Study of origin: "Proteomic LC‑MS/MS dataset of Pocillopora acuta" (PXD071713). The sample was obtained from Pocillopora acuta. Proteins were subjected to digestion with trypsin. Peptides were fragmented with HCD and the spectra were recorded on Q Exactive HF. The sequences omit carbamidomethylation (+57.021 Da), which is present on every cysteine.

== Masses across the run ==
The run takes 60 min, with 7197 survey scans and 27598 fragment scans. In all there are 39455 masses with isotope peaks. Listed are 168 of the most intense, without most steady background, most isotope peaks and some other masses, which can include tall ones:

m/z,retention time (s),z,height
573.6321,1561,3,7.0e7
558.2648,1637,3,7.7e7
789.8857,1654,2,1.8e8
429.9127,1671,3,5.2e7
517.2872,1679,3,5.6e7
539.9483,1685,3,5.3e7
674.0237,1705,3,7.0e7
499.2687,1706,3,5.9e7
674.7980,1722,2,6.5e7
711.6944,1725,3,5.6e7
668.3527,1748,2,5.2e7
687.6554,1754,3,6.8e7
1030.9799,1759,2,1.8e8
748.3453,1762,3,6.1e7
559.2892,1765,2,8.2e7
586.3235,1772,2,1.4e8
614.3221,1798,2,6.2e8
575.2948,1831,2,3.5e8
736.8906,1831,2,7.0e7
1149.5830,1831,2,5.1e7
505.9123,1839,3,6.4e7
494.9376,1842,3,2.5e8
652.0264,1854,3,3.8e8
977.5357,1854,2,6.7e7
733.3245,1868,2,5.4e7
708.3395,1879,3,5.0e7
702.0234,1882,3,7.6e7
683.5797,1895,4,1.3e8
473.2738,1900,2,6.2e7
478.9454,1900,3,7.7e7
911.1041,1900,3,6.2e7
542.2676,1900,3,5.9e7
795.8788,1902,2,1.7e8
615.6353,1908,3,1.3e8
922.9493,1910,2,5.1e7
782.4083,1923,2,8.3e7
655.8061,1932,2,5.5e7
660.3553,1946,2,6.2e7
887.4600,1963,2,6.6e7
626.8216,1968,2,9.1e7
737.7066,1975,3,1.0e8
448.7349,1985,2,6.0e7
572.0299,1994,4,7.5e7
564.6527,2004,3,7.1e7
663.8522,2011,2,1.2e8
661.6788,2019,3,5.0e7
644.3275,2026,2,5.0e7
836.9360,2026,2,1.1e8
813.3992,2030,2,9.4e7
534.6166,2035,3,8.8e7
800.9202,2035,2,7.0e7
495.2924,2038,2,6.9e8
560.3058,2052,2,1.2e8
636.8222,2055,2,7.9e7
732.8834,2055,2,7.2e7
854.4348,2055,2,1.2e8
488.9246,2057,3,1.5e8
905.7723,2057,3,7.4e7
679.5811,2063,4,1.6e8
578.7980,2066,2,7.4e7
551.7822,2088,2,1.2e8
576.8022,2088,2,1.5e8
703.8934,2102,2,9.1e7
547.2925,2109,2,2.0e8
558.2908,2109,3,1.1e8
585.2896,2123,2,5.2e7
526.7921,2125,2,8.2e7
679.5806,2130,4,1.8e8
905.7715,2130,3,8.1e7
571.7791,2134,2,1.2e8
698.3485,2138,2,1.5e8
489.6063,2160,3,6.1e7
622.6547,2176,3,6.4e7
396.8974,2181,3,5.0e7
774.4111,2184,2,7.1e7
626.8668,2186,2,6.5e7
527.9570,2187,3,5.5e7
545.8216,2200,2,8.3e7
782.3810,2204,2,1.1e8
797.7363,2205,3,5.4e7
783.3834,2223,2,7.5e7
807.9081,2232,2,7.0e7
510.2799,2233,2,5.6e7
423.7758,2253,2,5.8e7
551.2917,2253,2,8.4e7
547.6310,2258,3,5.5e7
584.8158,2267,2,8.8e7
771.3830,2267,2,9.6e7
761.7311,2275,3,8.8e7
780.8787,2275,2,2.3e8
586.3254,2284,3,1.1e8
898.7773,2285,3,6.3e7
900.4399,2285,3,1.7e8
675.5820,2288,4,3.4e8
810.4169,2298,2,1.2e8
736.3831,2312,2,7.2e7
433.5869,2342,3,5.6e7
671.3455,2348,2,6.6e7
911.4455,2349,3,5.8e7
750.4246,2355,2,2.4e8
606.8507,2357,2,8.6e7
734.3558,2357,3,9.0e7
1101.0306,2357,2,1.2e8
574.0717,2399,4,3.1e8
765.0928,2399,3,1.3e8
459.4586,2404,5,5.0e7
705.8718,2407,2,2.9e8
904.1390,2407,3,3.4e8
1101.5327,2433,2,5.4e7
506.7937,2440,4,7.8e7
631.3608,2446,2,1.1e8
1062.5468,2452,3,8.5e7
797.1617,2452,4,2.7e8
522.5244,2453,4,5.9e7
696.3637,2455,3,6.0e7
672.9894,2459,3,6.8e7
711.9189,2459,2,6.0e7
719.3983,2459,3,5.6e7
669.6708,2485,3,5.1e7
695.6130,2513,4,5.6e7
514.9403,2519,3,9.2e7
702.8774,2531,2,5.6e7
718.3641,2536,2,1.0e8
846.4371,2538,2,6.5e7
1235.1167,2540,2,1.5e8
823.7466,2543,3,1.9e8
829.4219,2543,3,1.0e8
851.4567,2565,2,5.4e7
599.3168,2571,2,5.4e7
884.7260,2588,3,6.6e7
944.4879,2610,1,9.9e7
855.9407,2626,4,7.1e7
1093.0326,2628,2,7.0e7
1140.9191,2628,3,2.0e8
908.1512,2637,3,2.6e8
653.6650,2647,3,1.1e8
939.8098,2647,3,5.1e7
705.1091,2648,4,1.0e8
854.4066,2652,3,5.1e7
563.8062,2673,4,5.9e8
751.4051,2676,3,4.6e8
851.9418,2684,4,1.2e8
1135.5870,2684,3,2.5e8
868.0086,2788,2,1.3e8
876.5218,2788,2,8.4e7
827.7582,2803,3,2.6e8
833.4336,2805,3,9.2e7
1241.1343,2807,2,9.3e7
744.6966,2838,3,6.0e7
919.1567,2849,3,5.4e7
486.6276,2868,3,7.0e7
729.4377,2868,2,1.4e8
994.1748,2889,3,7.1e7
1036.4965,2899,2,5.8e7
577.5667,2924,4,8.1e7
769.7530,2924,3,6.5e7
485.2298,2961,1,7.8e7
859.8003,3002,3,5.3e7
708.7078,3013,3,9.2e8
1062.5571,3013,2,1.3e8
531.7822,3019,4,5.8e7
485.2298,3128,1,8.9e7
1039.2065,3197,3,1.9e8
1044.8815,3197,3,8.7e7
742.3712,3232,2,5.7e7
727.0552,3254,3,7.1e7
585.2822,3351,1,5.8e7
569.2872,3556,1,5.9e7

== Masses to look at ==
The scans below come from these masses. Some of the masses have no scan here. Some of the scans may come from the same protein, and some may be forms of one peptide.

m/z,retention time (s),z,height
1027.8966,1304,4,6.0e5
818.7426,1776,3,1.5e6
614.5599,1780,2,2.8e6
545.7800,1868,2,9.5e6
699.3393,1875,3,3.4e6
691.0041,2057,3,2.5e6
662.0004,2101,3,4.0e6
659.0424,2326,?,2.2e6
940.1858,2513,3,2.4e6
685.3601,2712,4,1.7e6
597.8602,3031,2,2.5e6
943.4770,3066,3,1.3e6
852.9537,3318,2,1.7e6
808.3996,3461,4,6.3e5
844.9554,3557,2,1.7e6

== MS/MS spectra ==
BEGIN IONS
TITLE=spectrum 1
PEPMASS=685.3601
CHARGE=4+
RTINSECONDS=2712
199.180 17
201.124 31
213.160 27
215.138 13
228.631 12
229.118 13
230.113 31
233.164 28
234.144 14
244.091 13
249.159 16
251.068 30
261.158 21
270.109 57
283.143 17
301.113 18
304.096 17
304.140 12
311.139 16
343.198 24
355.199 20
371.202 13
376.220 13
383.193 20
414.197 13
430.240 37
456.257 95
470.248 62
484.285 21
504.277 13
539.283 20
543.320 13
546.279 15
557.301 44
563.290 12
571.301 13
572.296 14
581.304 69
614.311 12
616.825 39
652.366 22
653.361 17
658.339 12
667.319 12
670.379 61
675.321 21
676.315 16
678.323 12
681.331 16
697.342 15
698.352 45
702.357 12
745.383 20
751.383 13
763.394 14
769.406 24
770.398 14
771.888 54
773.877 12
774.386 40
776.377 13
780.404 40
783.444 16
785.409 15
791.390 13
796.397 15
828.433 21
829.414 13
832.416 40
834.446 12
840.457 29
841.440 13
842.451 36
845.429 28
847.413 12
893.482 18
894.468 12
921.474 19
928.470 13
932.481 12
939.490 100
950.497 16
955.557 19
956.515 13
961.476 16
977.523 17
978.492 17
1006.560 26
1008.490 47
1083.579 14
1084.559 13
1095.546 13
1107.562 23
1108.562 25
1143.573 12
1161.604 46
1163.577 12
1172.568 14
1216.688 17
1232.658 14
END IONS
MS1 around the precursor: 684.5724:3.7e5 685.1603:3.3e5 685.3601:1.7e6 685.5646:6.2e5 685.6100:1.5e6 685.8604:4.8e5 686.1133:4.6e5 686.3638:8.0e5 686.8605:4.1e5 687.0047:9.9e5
Suggested sequence: TQLVDLIGDQLFYAPSHAVADIHSK, 99%
From: Carboxylic ester hydrolase (pdam_00015537, A0A3M6UFV1, Pocillopora damicornis)
Fragment ions: 230.113 [b2], 234.144 [y2], 301.113 [int. GDQ], 343.198 [b3], 371.202 [y3], 414.197 [int. IGDQ], 484.285 [y4], 539.283 [b5-H2O], 557.301 [b5], 572.296 [y11-H2O(2+)], 581.304 [y11(2+)], 616.825 [y12(2+)], 652.366 [b6-H2O], 653.361 [b6-NH3], 670.379 [b6], 698.352 [y13(2+)], 769.406 [y7], 771.888 [y14(2+)], 828.433 [y15(2+)], 840.457 [y8], 977.523 [y9], 978.492 [y18(2+)], 1083.579 [b10], 1143.573 [y11-H2O], 1161.604 [y11], 1232.658 [y12]

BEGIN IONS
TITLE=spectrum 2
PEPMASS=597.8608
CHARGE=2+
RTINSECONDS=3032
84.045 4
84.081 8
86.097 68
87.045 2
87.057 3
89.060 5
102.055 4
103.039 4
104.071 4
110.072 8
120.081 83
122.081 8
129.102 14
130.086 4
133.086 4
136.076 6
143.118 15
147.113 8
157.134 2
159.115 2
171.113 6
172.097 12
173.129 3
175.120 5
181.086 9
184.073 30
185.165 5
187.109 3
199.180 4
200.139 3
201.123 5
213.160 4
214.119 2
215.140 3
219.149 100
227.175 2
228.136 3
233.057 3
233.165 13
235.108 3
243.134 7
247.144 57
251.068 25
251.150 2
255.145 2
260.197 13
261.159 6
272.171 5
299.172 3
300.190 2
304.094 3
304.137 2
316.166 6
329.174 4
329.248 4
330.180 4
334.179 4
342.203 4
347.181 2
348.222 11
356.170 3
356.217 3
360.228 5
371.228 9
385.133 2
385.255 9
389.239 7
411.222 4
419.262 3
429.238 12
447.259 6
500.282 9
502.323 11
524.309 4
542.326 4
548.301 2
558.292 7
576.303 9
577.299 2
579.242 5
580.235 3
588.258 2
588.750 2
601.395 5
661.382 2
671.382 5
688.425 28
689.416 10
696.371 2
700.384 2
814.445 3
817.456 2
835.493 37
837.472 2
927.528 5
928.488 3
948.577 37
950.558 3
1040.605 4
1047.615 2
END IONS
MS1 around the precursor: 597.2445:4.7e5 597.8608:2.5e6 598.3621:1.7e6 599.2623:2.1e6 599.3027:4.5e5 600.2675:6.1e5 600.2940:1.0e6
Suggested sequence: FVIFSVLEIK, 99%
From: Tyrosine--tRNA ligase (PMEA_00009030, A0AAU9WPR4, Pocillopora meandrina)
Fragment ions: 84.045 [imm. E-H2O], 84.081 [imm. K-NH3], 86.097 [imm. L/I], 102.055 [imm. E], 120.081 [imm. F], 129.102 [y1-H2O], 130.086 [y1-NH3], 147.113 [y1], 159.115 [int. SV-CO], 185.165 [int. VI-CO], 187.109 [int. SV], 213.160 [int. VI], 215.140 [int. LE-CO], 219.149 [a2], 233.165 [int. IF-CO], 235.108 [int. FS], 243.134 [int. LE], 247.144 [b2], 260.197 [y2], 261.159 [int. IF], 300.190 [int. SVL], 316.166 [int. FSV-H2O], 334.179 [int. FSV], 342.203 [int. VLE], 356.217 [int. LEI], 360.228 [b3], 371.228 [y3-H2O], 389.239 [y3], 447.259 [int. VIFS], 502.323 [y4], 601.395 [y5], 688.425 [y6], 835.493 [y7], 948.577 [y8]

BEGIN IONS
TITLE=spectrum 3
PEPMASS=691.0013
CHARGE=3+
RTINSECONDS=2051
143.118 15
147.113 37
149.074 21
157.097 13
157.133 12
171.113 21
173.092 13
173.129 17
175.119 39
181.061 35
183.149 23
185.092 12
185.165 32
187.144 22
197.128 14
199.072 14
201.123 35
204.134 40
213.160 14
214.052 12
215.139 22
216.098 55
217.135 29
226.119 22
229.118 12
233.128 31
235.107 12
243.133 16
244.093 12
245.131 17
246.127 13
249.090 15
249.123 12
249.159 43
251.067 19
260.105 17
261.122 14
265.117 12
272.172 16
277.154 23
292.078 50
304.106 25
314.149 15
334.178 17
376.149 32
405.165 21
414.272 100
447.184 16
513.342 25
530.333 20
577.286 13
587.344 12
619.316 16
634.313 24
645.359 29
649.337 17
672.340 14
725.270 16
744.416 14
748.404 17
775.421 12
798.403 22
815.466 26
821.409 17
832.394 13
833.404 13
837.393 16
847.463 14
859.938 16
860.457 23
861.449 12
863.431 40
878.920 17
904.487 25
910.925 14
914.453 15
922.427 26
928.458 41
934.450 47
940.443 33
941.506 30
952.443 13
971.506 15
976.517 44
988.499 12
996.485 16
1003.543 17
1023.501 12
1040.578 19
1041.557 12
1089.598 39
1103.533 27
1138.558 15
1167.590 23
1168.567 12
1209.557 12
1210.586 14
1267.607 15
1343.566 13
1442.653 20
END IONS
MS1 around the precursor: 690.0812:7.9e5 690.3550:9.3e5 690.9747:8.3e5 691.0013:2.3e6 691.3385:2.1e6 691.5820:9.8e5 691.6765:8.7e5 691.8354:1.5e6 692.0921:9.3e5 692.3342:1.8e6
Suggested sequence: SQPYDAYDKVEFDVPIGK, 90%
From: Complex I-49kD (PMEA_00008405, A0AAU9WN29, Pocillopora meandrina)
Fragment ions: 147.113 [y1], 199.072 [b2-NH3], 204.134 [y2], 216.098 [b2], 376.149 [int. PYD], 414.272 [y4], 447.184 [int. PYDA], 513.342 [y5], 798.403 [y14(2+)], 904.487 [y8], 928.458 [y16(2+)], 934.450 [b16(2+)], 1003.543 [y9]

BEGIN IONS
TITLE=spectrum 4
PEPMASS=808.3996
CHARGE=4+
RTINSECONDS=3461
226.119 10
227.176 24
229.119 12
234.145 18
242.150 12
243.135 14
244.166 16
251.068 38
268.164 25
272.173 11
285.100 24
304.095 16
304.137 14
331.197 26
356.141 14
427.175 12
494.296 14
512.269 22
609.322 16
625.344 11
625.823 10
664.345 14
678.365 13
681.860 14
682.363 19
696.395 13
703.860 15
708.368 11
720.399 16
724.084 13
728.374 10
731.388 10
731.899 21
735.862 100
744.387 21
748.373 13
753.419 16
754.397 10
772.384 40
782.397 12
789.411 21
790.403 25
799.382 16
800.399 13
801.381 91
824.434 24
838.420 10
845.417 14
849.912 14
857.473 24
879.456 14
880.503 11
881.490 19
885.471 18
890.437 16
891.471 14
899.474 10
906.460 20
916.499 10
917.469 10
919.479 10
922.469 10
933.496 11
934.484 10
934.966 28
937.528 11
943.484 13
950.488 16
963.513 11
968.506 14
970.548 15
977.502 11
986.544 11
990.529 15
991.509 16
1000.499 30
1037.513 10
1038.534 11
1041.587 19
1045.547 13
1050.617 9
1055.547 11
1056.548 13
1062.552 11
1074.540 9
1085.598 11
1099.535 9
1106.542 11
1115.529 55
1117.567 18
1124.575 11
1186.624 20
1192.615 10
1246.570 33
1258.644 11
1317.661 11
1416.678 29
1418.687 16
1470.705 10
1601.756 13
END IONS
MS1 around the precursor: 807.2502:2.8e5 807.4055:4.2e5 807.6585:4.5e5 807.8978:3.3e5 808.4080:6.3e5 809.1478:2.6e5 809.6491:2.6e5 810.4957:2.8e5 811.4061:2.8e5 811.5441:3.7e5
Suggested sequence: M[+15.9949]HAAYVRPGGVSLDMPIGLMDDIYDFISK as its M+3 isotope, 95%
From: Complex I-49kD (PMEA_00008405, A0AAU9WN29, Pocillopora meandrina)
Fragment ions: 234.145 [y2], 268.164 [int. PIG], 285.100 [b2], 356.141 [b3], 427.175 [b4], 494.296 [y4], 609.322 [y5], 735.862 [b14(2+)], 772.384 [y6], 801.381 [b15(2+)], 845.417 [b7], 849.912 [b16(2+)], 885.471 [y7], 906.460 [b17(2+)], 934.484 [y25(3+)], 934.966 [b18(2+)], 991.509 [b19(2+)], 1000.499 [y8], 1106.542 [y20-NH3(2+)], 1115.529 [y9], 1246.570 [y10], 1416.678 [y12], 1470.705 [b14], 1601.756 [b15]

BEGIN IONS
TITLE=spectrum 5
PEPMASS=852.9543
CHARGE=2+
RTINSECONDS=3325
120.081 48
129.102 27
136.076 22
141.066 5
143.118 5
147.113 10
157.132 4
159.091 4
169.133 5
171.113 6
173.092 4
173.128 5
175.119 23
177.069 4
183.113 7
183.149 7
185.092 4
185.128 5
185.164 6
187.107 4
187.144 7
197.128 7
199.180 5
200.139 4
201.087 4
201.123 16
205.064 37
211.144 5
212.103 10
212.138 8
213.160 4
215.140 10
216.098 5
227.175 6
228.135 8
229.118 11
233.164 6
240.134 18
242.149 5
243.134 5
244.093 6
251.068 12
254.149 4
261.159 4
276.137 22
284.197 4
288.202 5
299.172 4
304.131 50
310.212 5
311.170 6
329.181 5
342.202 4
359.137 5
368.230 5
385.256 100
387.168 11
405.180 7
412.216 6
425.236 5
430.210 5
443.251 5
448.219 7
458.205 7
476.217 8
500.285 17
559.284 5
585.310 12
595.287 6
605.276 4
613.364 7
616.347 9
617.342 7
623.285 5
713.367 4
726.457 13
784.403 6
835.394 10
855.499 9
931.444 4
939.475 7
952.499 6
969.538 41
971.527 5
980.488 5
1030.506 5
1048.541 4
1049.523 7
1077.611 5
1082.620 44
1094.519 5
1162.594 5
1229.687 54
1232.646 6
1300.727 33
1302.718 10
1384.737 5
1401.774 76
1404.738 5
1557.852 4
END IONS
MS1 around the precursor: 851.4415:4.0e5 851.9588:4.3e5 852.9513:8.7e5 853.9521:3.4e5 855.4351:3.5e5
Suggested sequence: M[+15.9949]GVTAFLNELLDPIR, 99%
From: Tyrosine--tRNA ligase (PMEA_00009030, A0AAU9WPR4, Pocillopora meandrina)
Fragment ions: 120.081 [imm. F], 141.066 [b2-CH4SO], 173.092 [int. TA], 173.128 [int. VT-CO], 175.119 [y1], 177.069 [a2], 183.113 [int. VT-H2O], 183.149 [int. PI-CO], 199.180 [int. LL-CO], 200.139 [int. LN-CO], 201.123 [int. VT], 205.064 [b2], 211.144 [int. PI], 215.140 [int. EL-CO], 216.098 [int. NE-CO], 227.175 [int. LL], 228.135 [int. LN], 229.118 [int. LD], 233.164 [int. FL-CO], 240.134 [b3-CH4SO], 243.134 [int. EL], 244.093 [int. NE], 261.159 [int. FL], 276.137 [a3], 288.202 [y2], 304.131 [b3], 329.181 [int. GVTA], 342.202 [int. LLD], 368.230 [y3-NH3], 385.256 [y3], 387.168 [b4-H2O], 405.180 [b4], 412.216 [b5-CH4SO], 448.219 [a5], 458.205 [b5-H2O], 476.217 [b5], 500.285 [y4], 559.284 [b6-CH4SO], 595.287 [a6], 605.276 [b6-H2O], 613.364 [y5], 623.285 [b6], 726.457 [y6], 855.499 [y7], 952.499 [y8-NH3], 969.538 [y8], 1082.620 [y9], 1229.687 [y10], 1300.727 [y11], 1384.737 [y12-NH3], 1401.774 [y12], 1557.852 [y14]

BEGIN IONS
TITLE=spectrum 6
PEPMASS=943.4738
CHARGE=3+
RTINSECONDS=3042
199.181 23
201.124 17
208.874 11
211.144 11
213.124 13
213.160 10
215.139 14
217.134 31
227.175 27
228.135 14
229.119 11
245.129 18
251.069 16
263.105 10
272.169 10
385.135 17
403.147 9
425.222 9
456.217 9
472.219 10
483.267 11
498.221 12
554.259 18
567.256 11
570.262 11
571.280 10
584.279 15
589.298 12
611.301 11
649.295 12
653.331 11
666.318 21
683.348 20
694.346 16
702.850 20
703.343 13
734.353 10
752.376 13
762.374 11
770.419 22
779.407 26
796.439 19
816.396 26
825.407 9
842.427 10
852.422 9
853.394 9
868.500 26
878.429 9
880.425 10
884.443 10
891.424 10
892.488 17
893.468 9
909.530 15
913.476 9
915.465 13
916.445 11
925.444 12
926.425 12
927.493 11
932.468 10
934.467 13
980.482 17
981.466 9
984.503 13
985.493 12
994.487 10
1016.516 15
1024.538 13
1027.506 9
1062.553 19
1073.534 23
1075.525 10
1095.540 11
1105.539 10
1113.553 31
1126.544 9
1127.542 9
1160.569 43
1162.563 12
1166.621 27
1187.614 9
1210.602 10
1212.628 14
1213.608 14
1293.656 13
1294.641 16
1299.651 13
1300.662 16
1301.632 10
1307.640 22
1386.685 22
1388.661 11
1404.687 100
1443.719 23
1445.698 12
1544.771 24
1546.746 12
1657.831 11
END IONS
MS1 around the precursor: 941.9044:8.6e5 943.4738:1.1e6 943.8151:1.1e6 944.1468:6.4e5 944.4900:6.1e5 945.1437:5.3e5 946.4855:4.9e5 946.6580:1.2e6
Suggested sequence: INNNQVLIDGETLPFSGTVYVEFMK, 99%
From: Malectin domain-containing protein (pdam_00013913, A0A3M6UBE1, Pocillopora damicornis)
Fragment ions: 228.135 [b2], 403.147 [int. DGET], 425.222 [y3], 456.217 [b4], 554.259 [y4], 567.256 [b5-NH3], 584.279 [b5], 589.298 [int. PFSGTV], 653.331 [y5], 666.318 [b6-NH3], 683.348 [b6], 694.346 [y12-NH3(2+)], 702.850 [y12(2+)], 779.407 [b7-NH3], 796.439 [b7], 816.396 [y6], 892.488 [b8-NH3], 909.530 [b8], 915.465 [y7], 1016.516 [y8], 1024.538 [b9], 1073.534 [y9], 1160.569 [y10], 1210.602 [b11], 1293.656 [b12-H2O], 1294.641 [b12-NH3], 1307.640 [y11], 1386.685 [y12-H2O], 1404.687 [y12]

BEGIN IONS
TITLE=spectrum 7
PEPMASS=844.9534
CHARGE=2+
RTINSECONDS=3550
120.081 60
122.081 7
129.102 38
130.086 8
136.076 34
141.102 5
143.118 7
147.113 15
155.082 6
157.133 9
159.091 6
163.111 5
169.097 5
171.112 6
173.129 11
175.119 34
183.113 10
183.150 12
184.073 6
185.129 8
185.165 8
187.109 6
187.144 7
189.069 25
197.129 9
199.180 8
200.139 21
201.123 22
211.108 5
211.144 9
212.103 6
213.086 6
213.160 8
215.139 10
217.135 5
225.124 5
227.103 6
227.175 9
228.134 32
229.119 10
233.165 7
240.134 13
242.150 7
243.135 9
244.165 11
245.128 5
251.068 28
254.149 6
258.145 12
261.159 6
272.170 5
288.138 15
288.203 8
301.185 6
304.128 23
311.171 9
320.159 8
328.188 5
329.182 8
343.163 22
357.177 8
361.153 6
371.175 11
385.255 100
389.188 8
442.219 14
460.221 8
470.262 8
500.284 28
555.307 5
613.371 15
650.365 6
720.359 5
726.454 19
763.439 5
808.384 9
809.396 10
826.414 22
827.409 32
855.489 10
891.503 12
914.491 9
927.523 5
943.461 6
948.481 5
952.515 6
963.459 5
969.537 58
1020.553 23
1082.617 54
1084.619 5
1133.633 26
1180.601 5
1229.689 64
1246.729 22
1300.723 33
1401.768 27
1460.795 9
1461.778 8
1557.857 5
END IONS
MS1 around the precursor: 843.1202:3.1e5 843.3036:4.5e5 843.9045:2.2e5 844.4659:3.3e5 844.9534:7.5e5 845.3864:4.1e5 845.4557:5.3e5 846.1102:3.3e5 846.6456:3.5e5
Relative to scan 5, the neutral mass is about 16.00 Da lighter. The peaks in common include that scan's y6, y7, y8, y9, y10, y11, y12 and y14. Shifted by that mass: that scan's b3 to 288.138, b4 to 389.188, b5 to 460.221.
Suggested sequence: MGVTAFLNELLDPIR, 99%
From: Tyrosine--tRNA ligase (PMEA_00009030, A0AAU9WPR4, Pocillopora meandrina)
Fragment ions: 120.081 [imm. F], 173.129 [int. VT-CO], 175.119 [y1], 183.113 [int. VT-H2O], 183.150 [int. PI-CO], 189.069 [b2], 199.180 [int. LL-CO], 200.139 [int. LN-CO], 201.123 [int. VT], 211.144 [int. PI], 213.086 [int. DP], 215.139 [int. EL-CO], 225.124 [int. EL-H2O], 227.175 [int. LL], 228.134 [int. LN], 229.119 [int. LD], 233.165 [int. FL-CO], 240.134 [int. GVT-H2O], 243.135 [int. EL], 258.145 [int. GVT], 261.159 [int. FL], 288.138 [b3], 288.203 [y2], 320.159 [int. TAF], 329.182 [int. GVTA], 357.177 [int. LNE], 371.175 [b4-H2O], 385.255 [y3], 389.188 [b4], 442.219 [b5-H2O], 460.221 [b5], 470.262 [int. LNEL], 500.284 [y4], 613.371 [y5], 726.454 [y6], 855.489 [y7], 952.515 [y8-NH3], 963.459 [b9], 969.537 [y8], 1082.617 [y9], 1229.689 [y10], 1300.723 [y11], 1401.768 [y12], 1557.857 [y14]

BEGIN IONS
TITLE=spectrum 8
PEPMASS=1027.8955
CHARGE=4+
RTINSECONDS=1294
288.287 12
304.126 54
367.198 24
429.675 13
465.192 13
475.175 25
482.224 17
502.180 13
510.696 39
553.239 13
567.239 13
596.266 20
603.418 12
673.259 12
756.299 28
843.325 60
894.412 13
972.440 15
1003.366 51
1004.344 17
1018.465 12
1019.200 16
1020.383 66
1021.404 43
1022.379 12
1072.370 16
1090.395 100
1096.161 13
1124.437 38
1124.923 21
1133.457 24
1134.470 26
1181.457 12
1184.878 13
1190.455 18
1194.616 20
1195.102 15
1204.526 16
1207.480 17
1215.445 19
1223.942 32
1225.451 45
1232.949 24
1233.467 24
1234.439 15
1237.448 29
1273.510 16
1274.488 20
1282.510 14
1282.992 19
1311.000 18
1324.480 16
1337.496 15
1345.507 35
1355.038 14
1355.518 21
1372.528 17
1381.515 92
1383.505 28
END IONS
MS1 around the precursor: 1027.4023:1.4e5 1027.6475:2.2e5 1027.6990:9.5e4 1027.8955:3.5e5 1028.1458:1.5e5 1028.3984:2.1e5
Suggested sequence: unassigned

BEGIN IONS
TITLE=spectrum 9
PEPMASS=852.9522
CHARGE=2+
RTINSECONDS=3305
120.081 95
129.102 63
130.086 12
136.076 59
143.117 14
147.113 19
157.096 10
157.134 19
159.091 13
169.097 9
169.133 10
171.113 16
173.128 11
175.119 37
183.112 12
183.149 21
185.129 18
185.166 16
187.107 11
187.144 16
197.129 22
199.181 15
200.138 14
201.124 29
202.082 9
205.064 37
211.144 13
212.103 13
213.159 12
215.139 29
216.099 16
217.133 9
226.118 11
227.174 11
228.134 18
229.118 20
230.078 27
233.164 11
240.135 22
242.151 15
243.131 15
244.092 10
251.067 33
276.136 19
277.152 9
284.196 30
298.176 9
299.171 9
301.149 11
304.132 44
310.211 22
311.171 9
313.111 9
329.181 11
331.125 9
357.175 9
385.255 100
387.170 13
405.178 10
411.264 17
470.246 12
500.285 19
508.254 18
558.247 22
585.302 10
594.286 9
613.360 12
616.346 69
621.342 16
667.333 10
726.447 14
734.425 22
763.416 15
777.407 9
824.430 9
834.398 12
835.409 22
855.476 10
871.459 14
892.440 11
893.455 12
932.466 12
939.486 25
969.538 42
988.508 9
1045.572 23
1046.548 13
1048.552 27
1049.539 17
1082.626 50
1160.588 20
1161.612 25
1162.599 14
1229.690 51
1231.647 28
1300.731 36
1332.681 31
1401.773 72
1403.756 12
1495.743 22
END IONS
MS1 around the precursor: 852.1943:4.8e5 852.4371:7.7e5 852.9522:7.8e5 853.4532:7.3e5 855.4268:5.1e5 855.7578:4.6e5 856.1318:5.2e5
Same precursor as scan 5 and at about the same time. Recurring here: scan 5's y4, y5, y6, y8, y9, y10, y11 and y12.
Suggested sequence: M[+15.9949]GVTAFLNELLDPIR, 99%
From: Tyrosine--tRNA ligase (PMEA_00009030, A0AAU9WPR4, Pocillopora meandrina)
Fragment ions: 120.081 [imm. F], 175.119 [y1], 205.064 [b2], 240.135 [b3-CH4SO], 276.136 [a3], 304.132 [b3], 329.181 [int. GVTA], 357.175 [int. LNE], 385.255 [y3], 387.170 [b4-H2O], 405.178 [b4], 500.285 [y4], 613.360 [y5], 726.447 [y6], 969.538 [y8], 1082.626 [y9], 1229.690 [y10], 1300.731 [y11], 1401.773 [y12]

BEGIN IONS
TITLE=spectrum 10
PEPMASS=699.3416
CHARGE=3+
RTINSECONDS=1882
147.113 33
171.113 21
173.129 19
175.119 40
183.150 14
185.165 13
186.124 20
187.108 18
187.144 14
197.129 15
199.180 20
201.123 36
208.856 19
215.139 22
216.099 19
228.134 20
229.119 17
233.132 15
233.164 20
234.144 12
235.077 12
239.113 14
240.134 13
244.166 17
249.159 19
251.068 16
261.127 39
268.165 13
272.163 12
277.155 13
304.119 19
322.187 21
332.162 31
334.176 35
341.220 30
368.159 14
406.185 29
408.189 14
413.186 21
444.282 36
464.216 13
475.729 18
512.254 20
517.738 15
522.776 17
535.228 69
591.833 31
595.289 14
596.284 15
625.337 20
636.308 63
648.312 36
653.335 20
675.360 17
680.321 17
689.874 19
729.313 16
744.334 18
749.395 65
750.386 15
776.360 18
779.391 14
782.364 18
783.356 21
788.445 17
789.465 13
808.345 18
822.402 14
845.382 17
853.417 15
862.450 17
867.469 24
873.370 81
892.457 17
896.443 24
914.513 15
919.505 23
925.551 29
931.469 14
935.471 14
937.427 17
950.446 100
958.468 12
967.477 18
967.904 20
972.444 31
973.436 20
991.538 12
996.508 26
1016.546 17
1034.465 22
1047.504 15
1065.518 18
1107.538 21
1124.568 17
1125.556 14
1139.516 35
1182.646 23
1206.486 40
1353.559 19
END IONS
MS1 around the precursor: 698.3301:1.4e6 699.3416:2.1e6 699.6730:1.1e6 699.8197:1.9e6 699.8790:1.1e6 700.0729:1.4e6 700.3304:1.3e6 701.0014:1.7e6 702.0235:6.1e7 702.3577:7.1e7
Suggested sequence: no peptide assigned
Several fragments fit a peptide of similar m/z: LAHAGADIIGINCHFGPDECIEACR, charge 4, m/z 699.82; its peaks: 175.119 [y1], 322.187 [b3], 406.185 [y3], 535.228 [y4], 636.308 [b7], 648.312 [y5], 749.395 [b8], 808.345 [y6], 919.505 [b10], 1206.486 [y10], 1353.559 [y11]

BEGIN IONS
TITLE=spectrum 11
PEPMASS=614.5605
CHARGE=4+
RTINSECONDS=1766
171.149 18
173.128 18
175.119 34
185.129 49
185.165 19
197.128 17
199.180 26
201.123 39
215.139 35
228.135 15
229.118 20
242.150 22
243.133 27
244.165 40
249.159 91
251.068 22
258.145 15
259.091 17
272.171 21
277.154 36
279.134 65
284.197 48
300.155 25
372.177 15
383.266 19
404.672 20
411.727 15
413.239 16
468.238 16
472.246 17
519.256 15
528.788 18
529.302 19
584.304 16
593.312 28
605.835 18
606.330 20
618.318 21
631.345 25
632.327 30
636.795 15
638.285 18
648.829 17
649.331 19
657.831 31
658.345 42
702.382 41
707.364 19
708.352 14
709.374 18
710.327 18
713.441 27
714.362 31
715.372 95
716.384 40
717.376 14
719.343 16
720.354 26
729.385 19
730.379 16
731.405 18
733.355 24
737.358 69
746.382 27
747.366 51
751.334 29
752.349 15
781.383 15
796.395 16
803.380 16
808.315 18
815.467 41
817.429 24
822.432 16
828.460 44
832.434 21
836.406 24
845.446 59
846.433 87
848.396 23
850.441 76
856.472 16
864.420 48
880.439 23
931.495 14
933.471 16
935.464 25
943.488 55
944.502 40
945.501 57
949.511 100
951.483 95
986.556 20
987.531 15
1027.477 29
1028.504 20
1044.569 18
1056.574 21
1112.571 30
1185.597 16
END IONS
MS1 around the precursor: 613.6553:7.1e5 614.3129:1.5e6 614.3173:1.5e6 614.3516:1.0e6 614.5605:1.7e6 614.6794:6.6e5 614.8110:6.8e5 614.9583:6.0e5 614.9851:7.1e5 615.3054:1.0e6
Suggested sequence: KHPDADSLYLEEIDIGEEKPR as its M+1 isotope, 99%
From: Tyrosine--tRNA ligase (PMEA_00009030, A0AAU9WPR4, Pocillopora meandrina)
Fragment ions: 175.119 [y1], 272.171 [y2], 300.155 [int. IGE], 372.177 [int. LEE], 472.246 [y8(2+)], 528.788 [y9(2+)], 529.302 [y4], 584.304 [y10-H2O(2+)], 593.312 [y10(2+)], 648.829 [y11-H2O(2+)], 649.331 [y11-H2O(2+)+i], 657.831 [y11(2+)], 658.345 [y5], 714.362 [y12(2+)], 715.372 [y6], 747.366 [b13-H2O(2+)], 751.334 [b7], 828.460 [y7], 864.420 [b8], 943.488 [y8], 1027.477 [b9], 1056.574 [y9], 1185.597 [y10]

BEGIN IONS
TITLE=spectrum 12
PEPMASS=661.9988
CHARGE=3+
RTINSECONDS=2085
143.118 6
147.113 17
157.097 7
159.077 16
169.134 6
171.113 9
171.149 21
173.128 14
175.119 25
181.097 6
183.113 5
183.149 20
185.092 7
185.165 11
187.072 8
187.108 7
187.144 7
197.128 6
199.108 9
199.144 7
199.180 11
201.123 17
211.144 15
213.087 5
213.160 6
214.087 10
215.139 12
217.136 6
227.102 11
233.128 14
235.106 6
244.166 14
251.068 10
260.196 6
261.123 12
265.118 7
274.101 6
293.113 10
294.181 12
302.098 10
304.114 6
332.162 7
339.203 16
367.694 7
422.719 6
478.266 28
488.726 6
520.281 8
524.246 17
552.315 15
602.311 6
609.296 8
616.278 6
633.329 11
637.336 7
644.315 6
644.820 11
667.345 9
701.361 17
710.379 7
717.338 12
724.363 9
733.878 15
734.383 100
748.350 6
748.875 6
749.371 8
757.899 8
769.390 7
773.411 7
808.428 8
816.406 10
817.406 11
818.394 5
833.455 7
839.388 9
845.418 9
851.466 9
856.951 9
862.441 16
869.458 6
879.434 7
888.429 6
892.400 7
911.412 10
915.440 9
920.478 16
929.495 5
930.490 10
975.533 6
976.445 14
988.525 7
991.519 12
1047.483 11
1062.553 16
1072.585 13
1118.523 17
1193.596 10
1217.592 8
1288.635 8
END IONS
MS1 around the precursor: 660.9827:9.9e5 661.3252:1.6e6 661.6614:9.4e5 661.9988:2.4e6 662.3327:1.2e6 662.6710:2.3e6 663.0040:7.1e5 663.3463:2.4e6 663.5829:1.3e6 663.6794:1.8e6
Suggested sequence: GVTSEAMLMAASVTGTDGKR as its M+2 isotope, 90%
From: Tyrosine--tRNA ligase (PMEA_00009030, A0AAU9WPR4, Pocillopora meandrina)
Fragment ions: 157.097 [b2], 175.119 [y1], 367.694 [y7(2+)], 609.296 [y18(3+)], 633.329 [y6], 734.383 [y7], 833.455 [y8], 920.478 [y9], 991.519 [y10], 1062.553 [y11], 1193.596 [y12]
Further peaks fit a co-eluting peptide: VTTGYEPYPLQPIYGER, charge 3, m/z 661.67; its peaks: 201.123 [b2], 524.246 [y4], 748.350 [b7], 862.441 [y7], 911.412 [b8], 975.533 [y8], 1072.585 [y9]

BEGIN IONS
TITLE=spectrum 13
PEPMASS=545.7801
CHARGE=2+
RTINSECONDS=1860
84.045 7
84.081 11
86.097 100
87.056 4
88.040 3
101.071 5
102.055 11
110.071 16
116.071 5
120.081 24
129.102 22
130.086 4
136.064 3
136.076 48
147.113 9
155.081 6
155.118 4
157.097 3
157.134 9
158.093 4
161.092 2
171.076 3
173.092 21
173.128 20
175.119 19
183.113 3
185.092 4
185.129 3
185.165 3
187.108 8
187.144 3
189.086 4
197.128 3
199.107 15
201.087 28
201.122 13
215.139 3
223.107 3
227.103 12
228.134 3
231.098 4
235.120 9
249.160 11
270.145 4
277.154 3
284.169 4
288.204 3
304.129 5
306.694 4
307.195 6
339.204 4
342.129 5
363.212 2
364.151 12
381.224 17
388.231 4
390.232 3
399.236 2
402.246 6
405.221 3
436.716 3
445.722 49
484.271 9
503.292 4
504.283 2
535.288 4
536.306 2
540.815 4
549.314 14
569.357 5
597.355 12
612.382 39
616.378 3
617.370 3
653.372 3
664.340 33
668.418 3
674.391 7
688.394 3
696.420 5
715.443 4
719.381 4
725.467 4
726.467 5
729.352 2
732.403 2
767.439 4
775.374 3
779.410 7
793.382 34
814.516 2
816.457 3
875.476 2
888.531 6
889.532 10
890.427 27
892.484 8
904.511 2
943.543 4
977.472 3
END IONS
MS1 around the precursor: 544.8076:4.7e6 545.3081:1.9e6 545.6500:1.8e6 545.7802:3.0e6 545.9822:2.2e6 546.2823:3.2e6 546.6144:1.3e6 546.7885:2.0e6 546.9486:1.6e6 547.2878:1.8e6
Suggested sequence: LSPEDFNLR, 99%
From: Cytochrome b-c1 complex subunit 7 (pdam_00007169, A0A3M6TEI6, Pocillopora damicornis)
Fragment ions: 84.045 [imm. E-H2O], 86.097 [imm. L/I], 87.056 [imm. N], 88.040 [imm. D], 102.055 [imm. E], 120.081 [imm. F], 158.093 [y1-NH3], 173.128 [a2], 175.119 [y1], 183.113 [b2-H2O], 201.122 [b2], 288.204 [y2], 342.129 [int. PED], 402.246 [y3], 436.716 [y7-H2O(2+)], 445.722 [y7(2+)], 549.314 [y4], 664.340 [y5], 775.374 [y6-H2O], 793.382 [y6], 890.427 [y7], 977.472 [y8]
Further peaks fit a co-eluting peptide: RVPMIVTASSLVPHK, charge 3, m/z 545.65; its peaks: 147.113 [y1], 284.169 [y2], 381.224 [y3], 484.271 [b4], 597.355 [b5], 696.420 [b6], 767.439 [y7]

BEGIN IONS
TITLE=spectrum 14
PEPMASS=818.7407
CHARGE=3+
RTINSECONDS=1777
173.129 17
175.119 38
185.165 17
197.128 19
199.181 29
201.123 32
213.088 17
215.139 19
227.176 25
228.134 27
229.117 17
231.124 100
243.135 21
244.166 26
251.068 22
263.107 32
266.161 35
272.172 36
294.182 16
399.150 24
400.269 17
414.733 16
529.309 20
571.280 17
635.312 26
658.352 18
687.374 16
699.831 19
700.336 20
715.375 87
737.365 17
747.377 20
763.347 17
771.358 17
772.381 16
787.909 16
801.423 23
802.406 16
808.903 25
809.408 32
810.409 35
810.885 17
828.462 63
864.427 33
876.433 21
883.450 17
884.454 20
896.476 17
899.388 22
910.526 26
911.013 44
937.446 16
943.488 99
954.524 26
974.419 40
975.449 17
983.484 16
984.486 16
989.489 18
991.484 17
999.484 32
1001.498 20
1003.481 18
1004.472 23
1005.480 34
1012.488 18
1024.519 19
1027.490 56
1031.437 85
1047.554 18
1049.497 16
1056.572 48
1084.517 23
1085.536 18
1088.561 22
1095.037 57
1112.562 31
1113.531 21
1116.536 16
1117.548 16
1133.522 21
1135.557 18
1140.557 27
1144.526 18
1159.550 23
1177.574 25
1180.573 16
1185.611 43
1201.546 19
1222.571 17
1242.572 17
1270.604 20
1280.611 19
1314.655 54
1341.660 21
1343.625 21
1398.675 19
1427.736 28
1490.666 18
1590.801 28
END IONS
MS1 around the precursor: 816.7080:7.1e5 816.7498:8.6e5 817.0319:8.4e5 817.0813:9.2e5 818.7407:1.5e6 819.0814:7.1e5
Suggested sequence: KHPDADSLYLEEIDIGEEKPR, 99%
From: Tyrosine--tRNA ligase (PMEA_00009030, A0AAU9WPR4, Pocillopora meandrina)
Fragment ions: 175.119 [y1], 266.161 [b2], 272.172 [y2], 399.150 [int. PDAD], 400.269 [y3], 414.733 [y7(2+)], 529.309 [y4], 635.312 [b11(2+)], 658.352 [y5], 699.831 [b12(2+)], 700.336 [b12(2+)+i], 715.375 [y6], 747.377 [b13-H2O(2+)], 828.462 [y7], 864.427 [b8], 943.488 [y8], 999.484 [a9], 1027.490 [b9], 1056.572 [y9], 1095.037 [y19(2+)], 1140.557 [b10], 1185.611 [y10], 1314.655 [y11], 1427.736 [y12], 1590.801 [y13]

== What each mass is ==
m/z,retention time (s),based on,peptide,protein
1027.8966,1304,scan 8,no label,-
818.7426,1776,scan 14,KHPDADSLYLEEIDIGEEKPR,Tyrosine--tRNA ligase (A0AAU9WPR4)
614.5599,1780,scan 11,KHPDADSLYLEEIDIGEEKPR as its M+1 isotope,Tyrosine--tRNA ligase (A0AAU9WPR4)
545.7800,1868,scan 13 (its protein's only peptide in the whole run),LSPEDFNLR,Cytochrome b-c1 complex subunit 7 (A0A3M6TEI6) (rests on one peptide)
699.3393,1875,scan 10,no label,-
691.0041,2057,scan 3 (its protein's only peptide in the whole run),SQPYDAYDKVEFDVPIGK,Complex I-49kD (A0AAU9WN29) (rests on one peptide)
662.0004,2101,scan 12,GVTSEAMLMAASVTGTDGKR as its M+2 isotope,Tyrosine--tRNA ligase (A0AAU9WPR4)
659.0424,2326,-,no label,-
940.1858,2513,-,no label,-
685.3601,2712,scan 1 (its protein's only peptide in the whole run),TQLVDLIGDQLFYAPSHAVADIHSK,Carboxylic ester hydrolase (A0A3M6UFV1) (rests on one peptide)
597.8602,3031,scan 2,FVIFSVLEIK,Tyrosine--tRNA ligase (A0AAU9WPR4)
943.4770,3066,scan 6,INNNQVLIDGETLPFSGTVYVEFMK,Malectin domain-containing protein (A0A3M6UBE1)
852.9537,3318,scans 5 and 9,M[+15.9949]GVTAFLNELLDPIR,Tyrosine--tRNA ligase (A0AAU9WPR4)
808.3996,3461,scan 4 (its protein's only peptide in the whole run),M[+15.9949]HAAYVRPGGVSLDMPIGLMDDIYDFISK as its M+3 isotope,Complex I-49kD (A0AAU9WN29) (rests on one peptide)
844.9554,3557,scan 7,MGVTAFLNELLDPIR,Tyrosine--tRNA ligase (A0AAU9WPR4)

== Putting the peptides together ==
- Scans 2, 5, 7, 9, 11, 12 and 14: 4 peptides of Tyrosine--tRNA ligase (PMEA_00009030, A0AAU9WPR4, Pocillopora meandrina). These scans cover residues 310-319, 360-374, 428-448 and 481-500 of its 580 residues.
- Scans 3 and 4: 2 peptides of Complex I-49kD (PMEA_00008405, A0AAU9WN29, Pocillopora meandrina). These scans cover residues 225-253 and 308-325 of its 466 residues.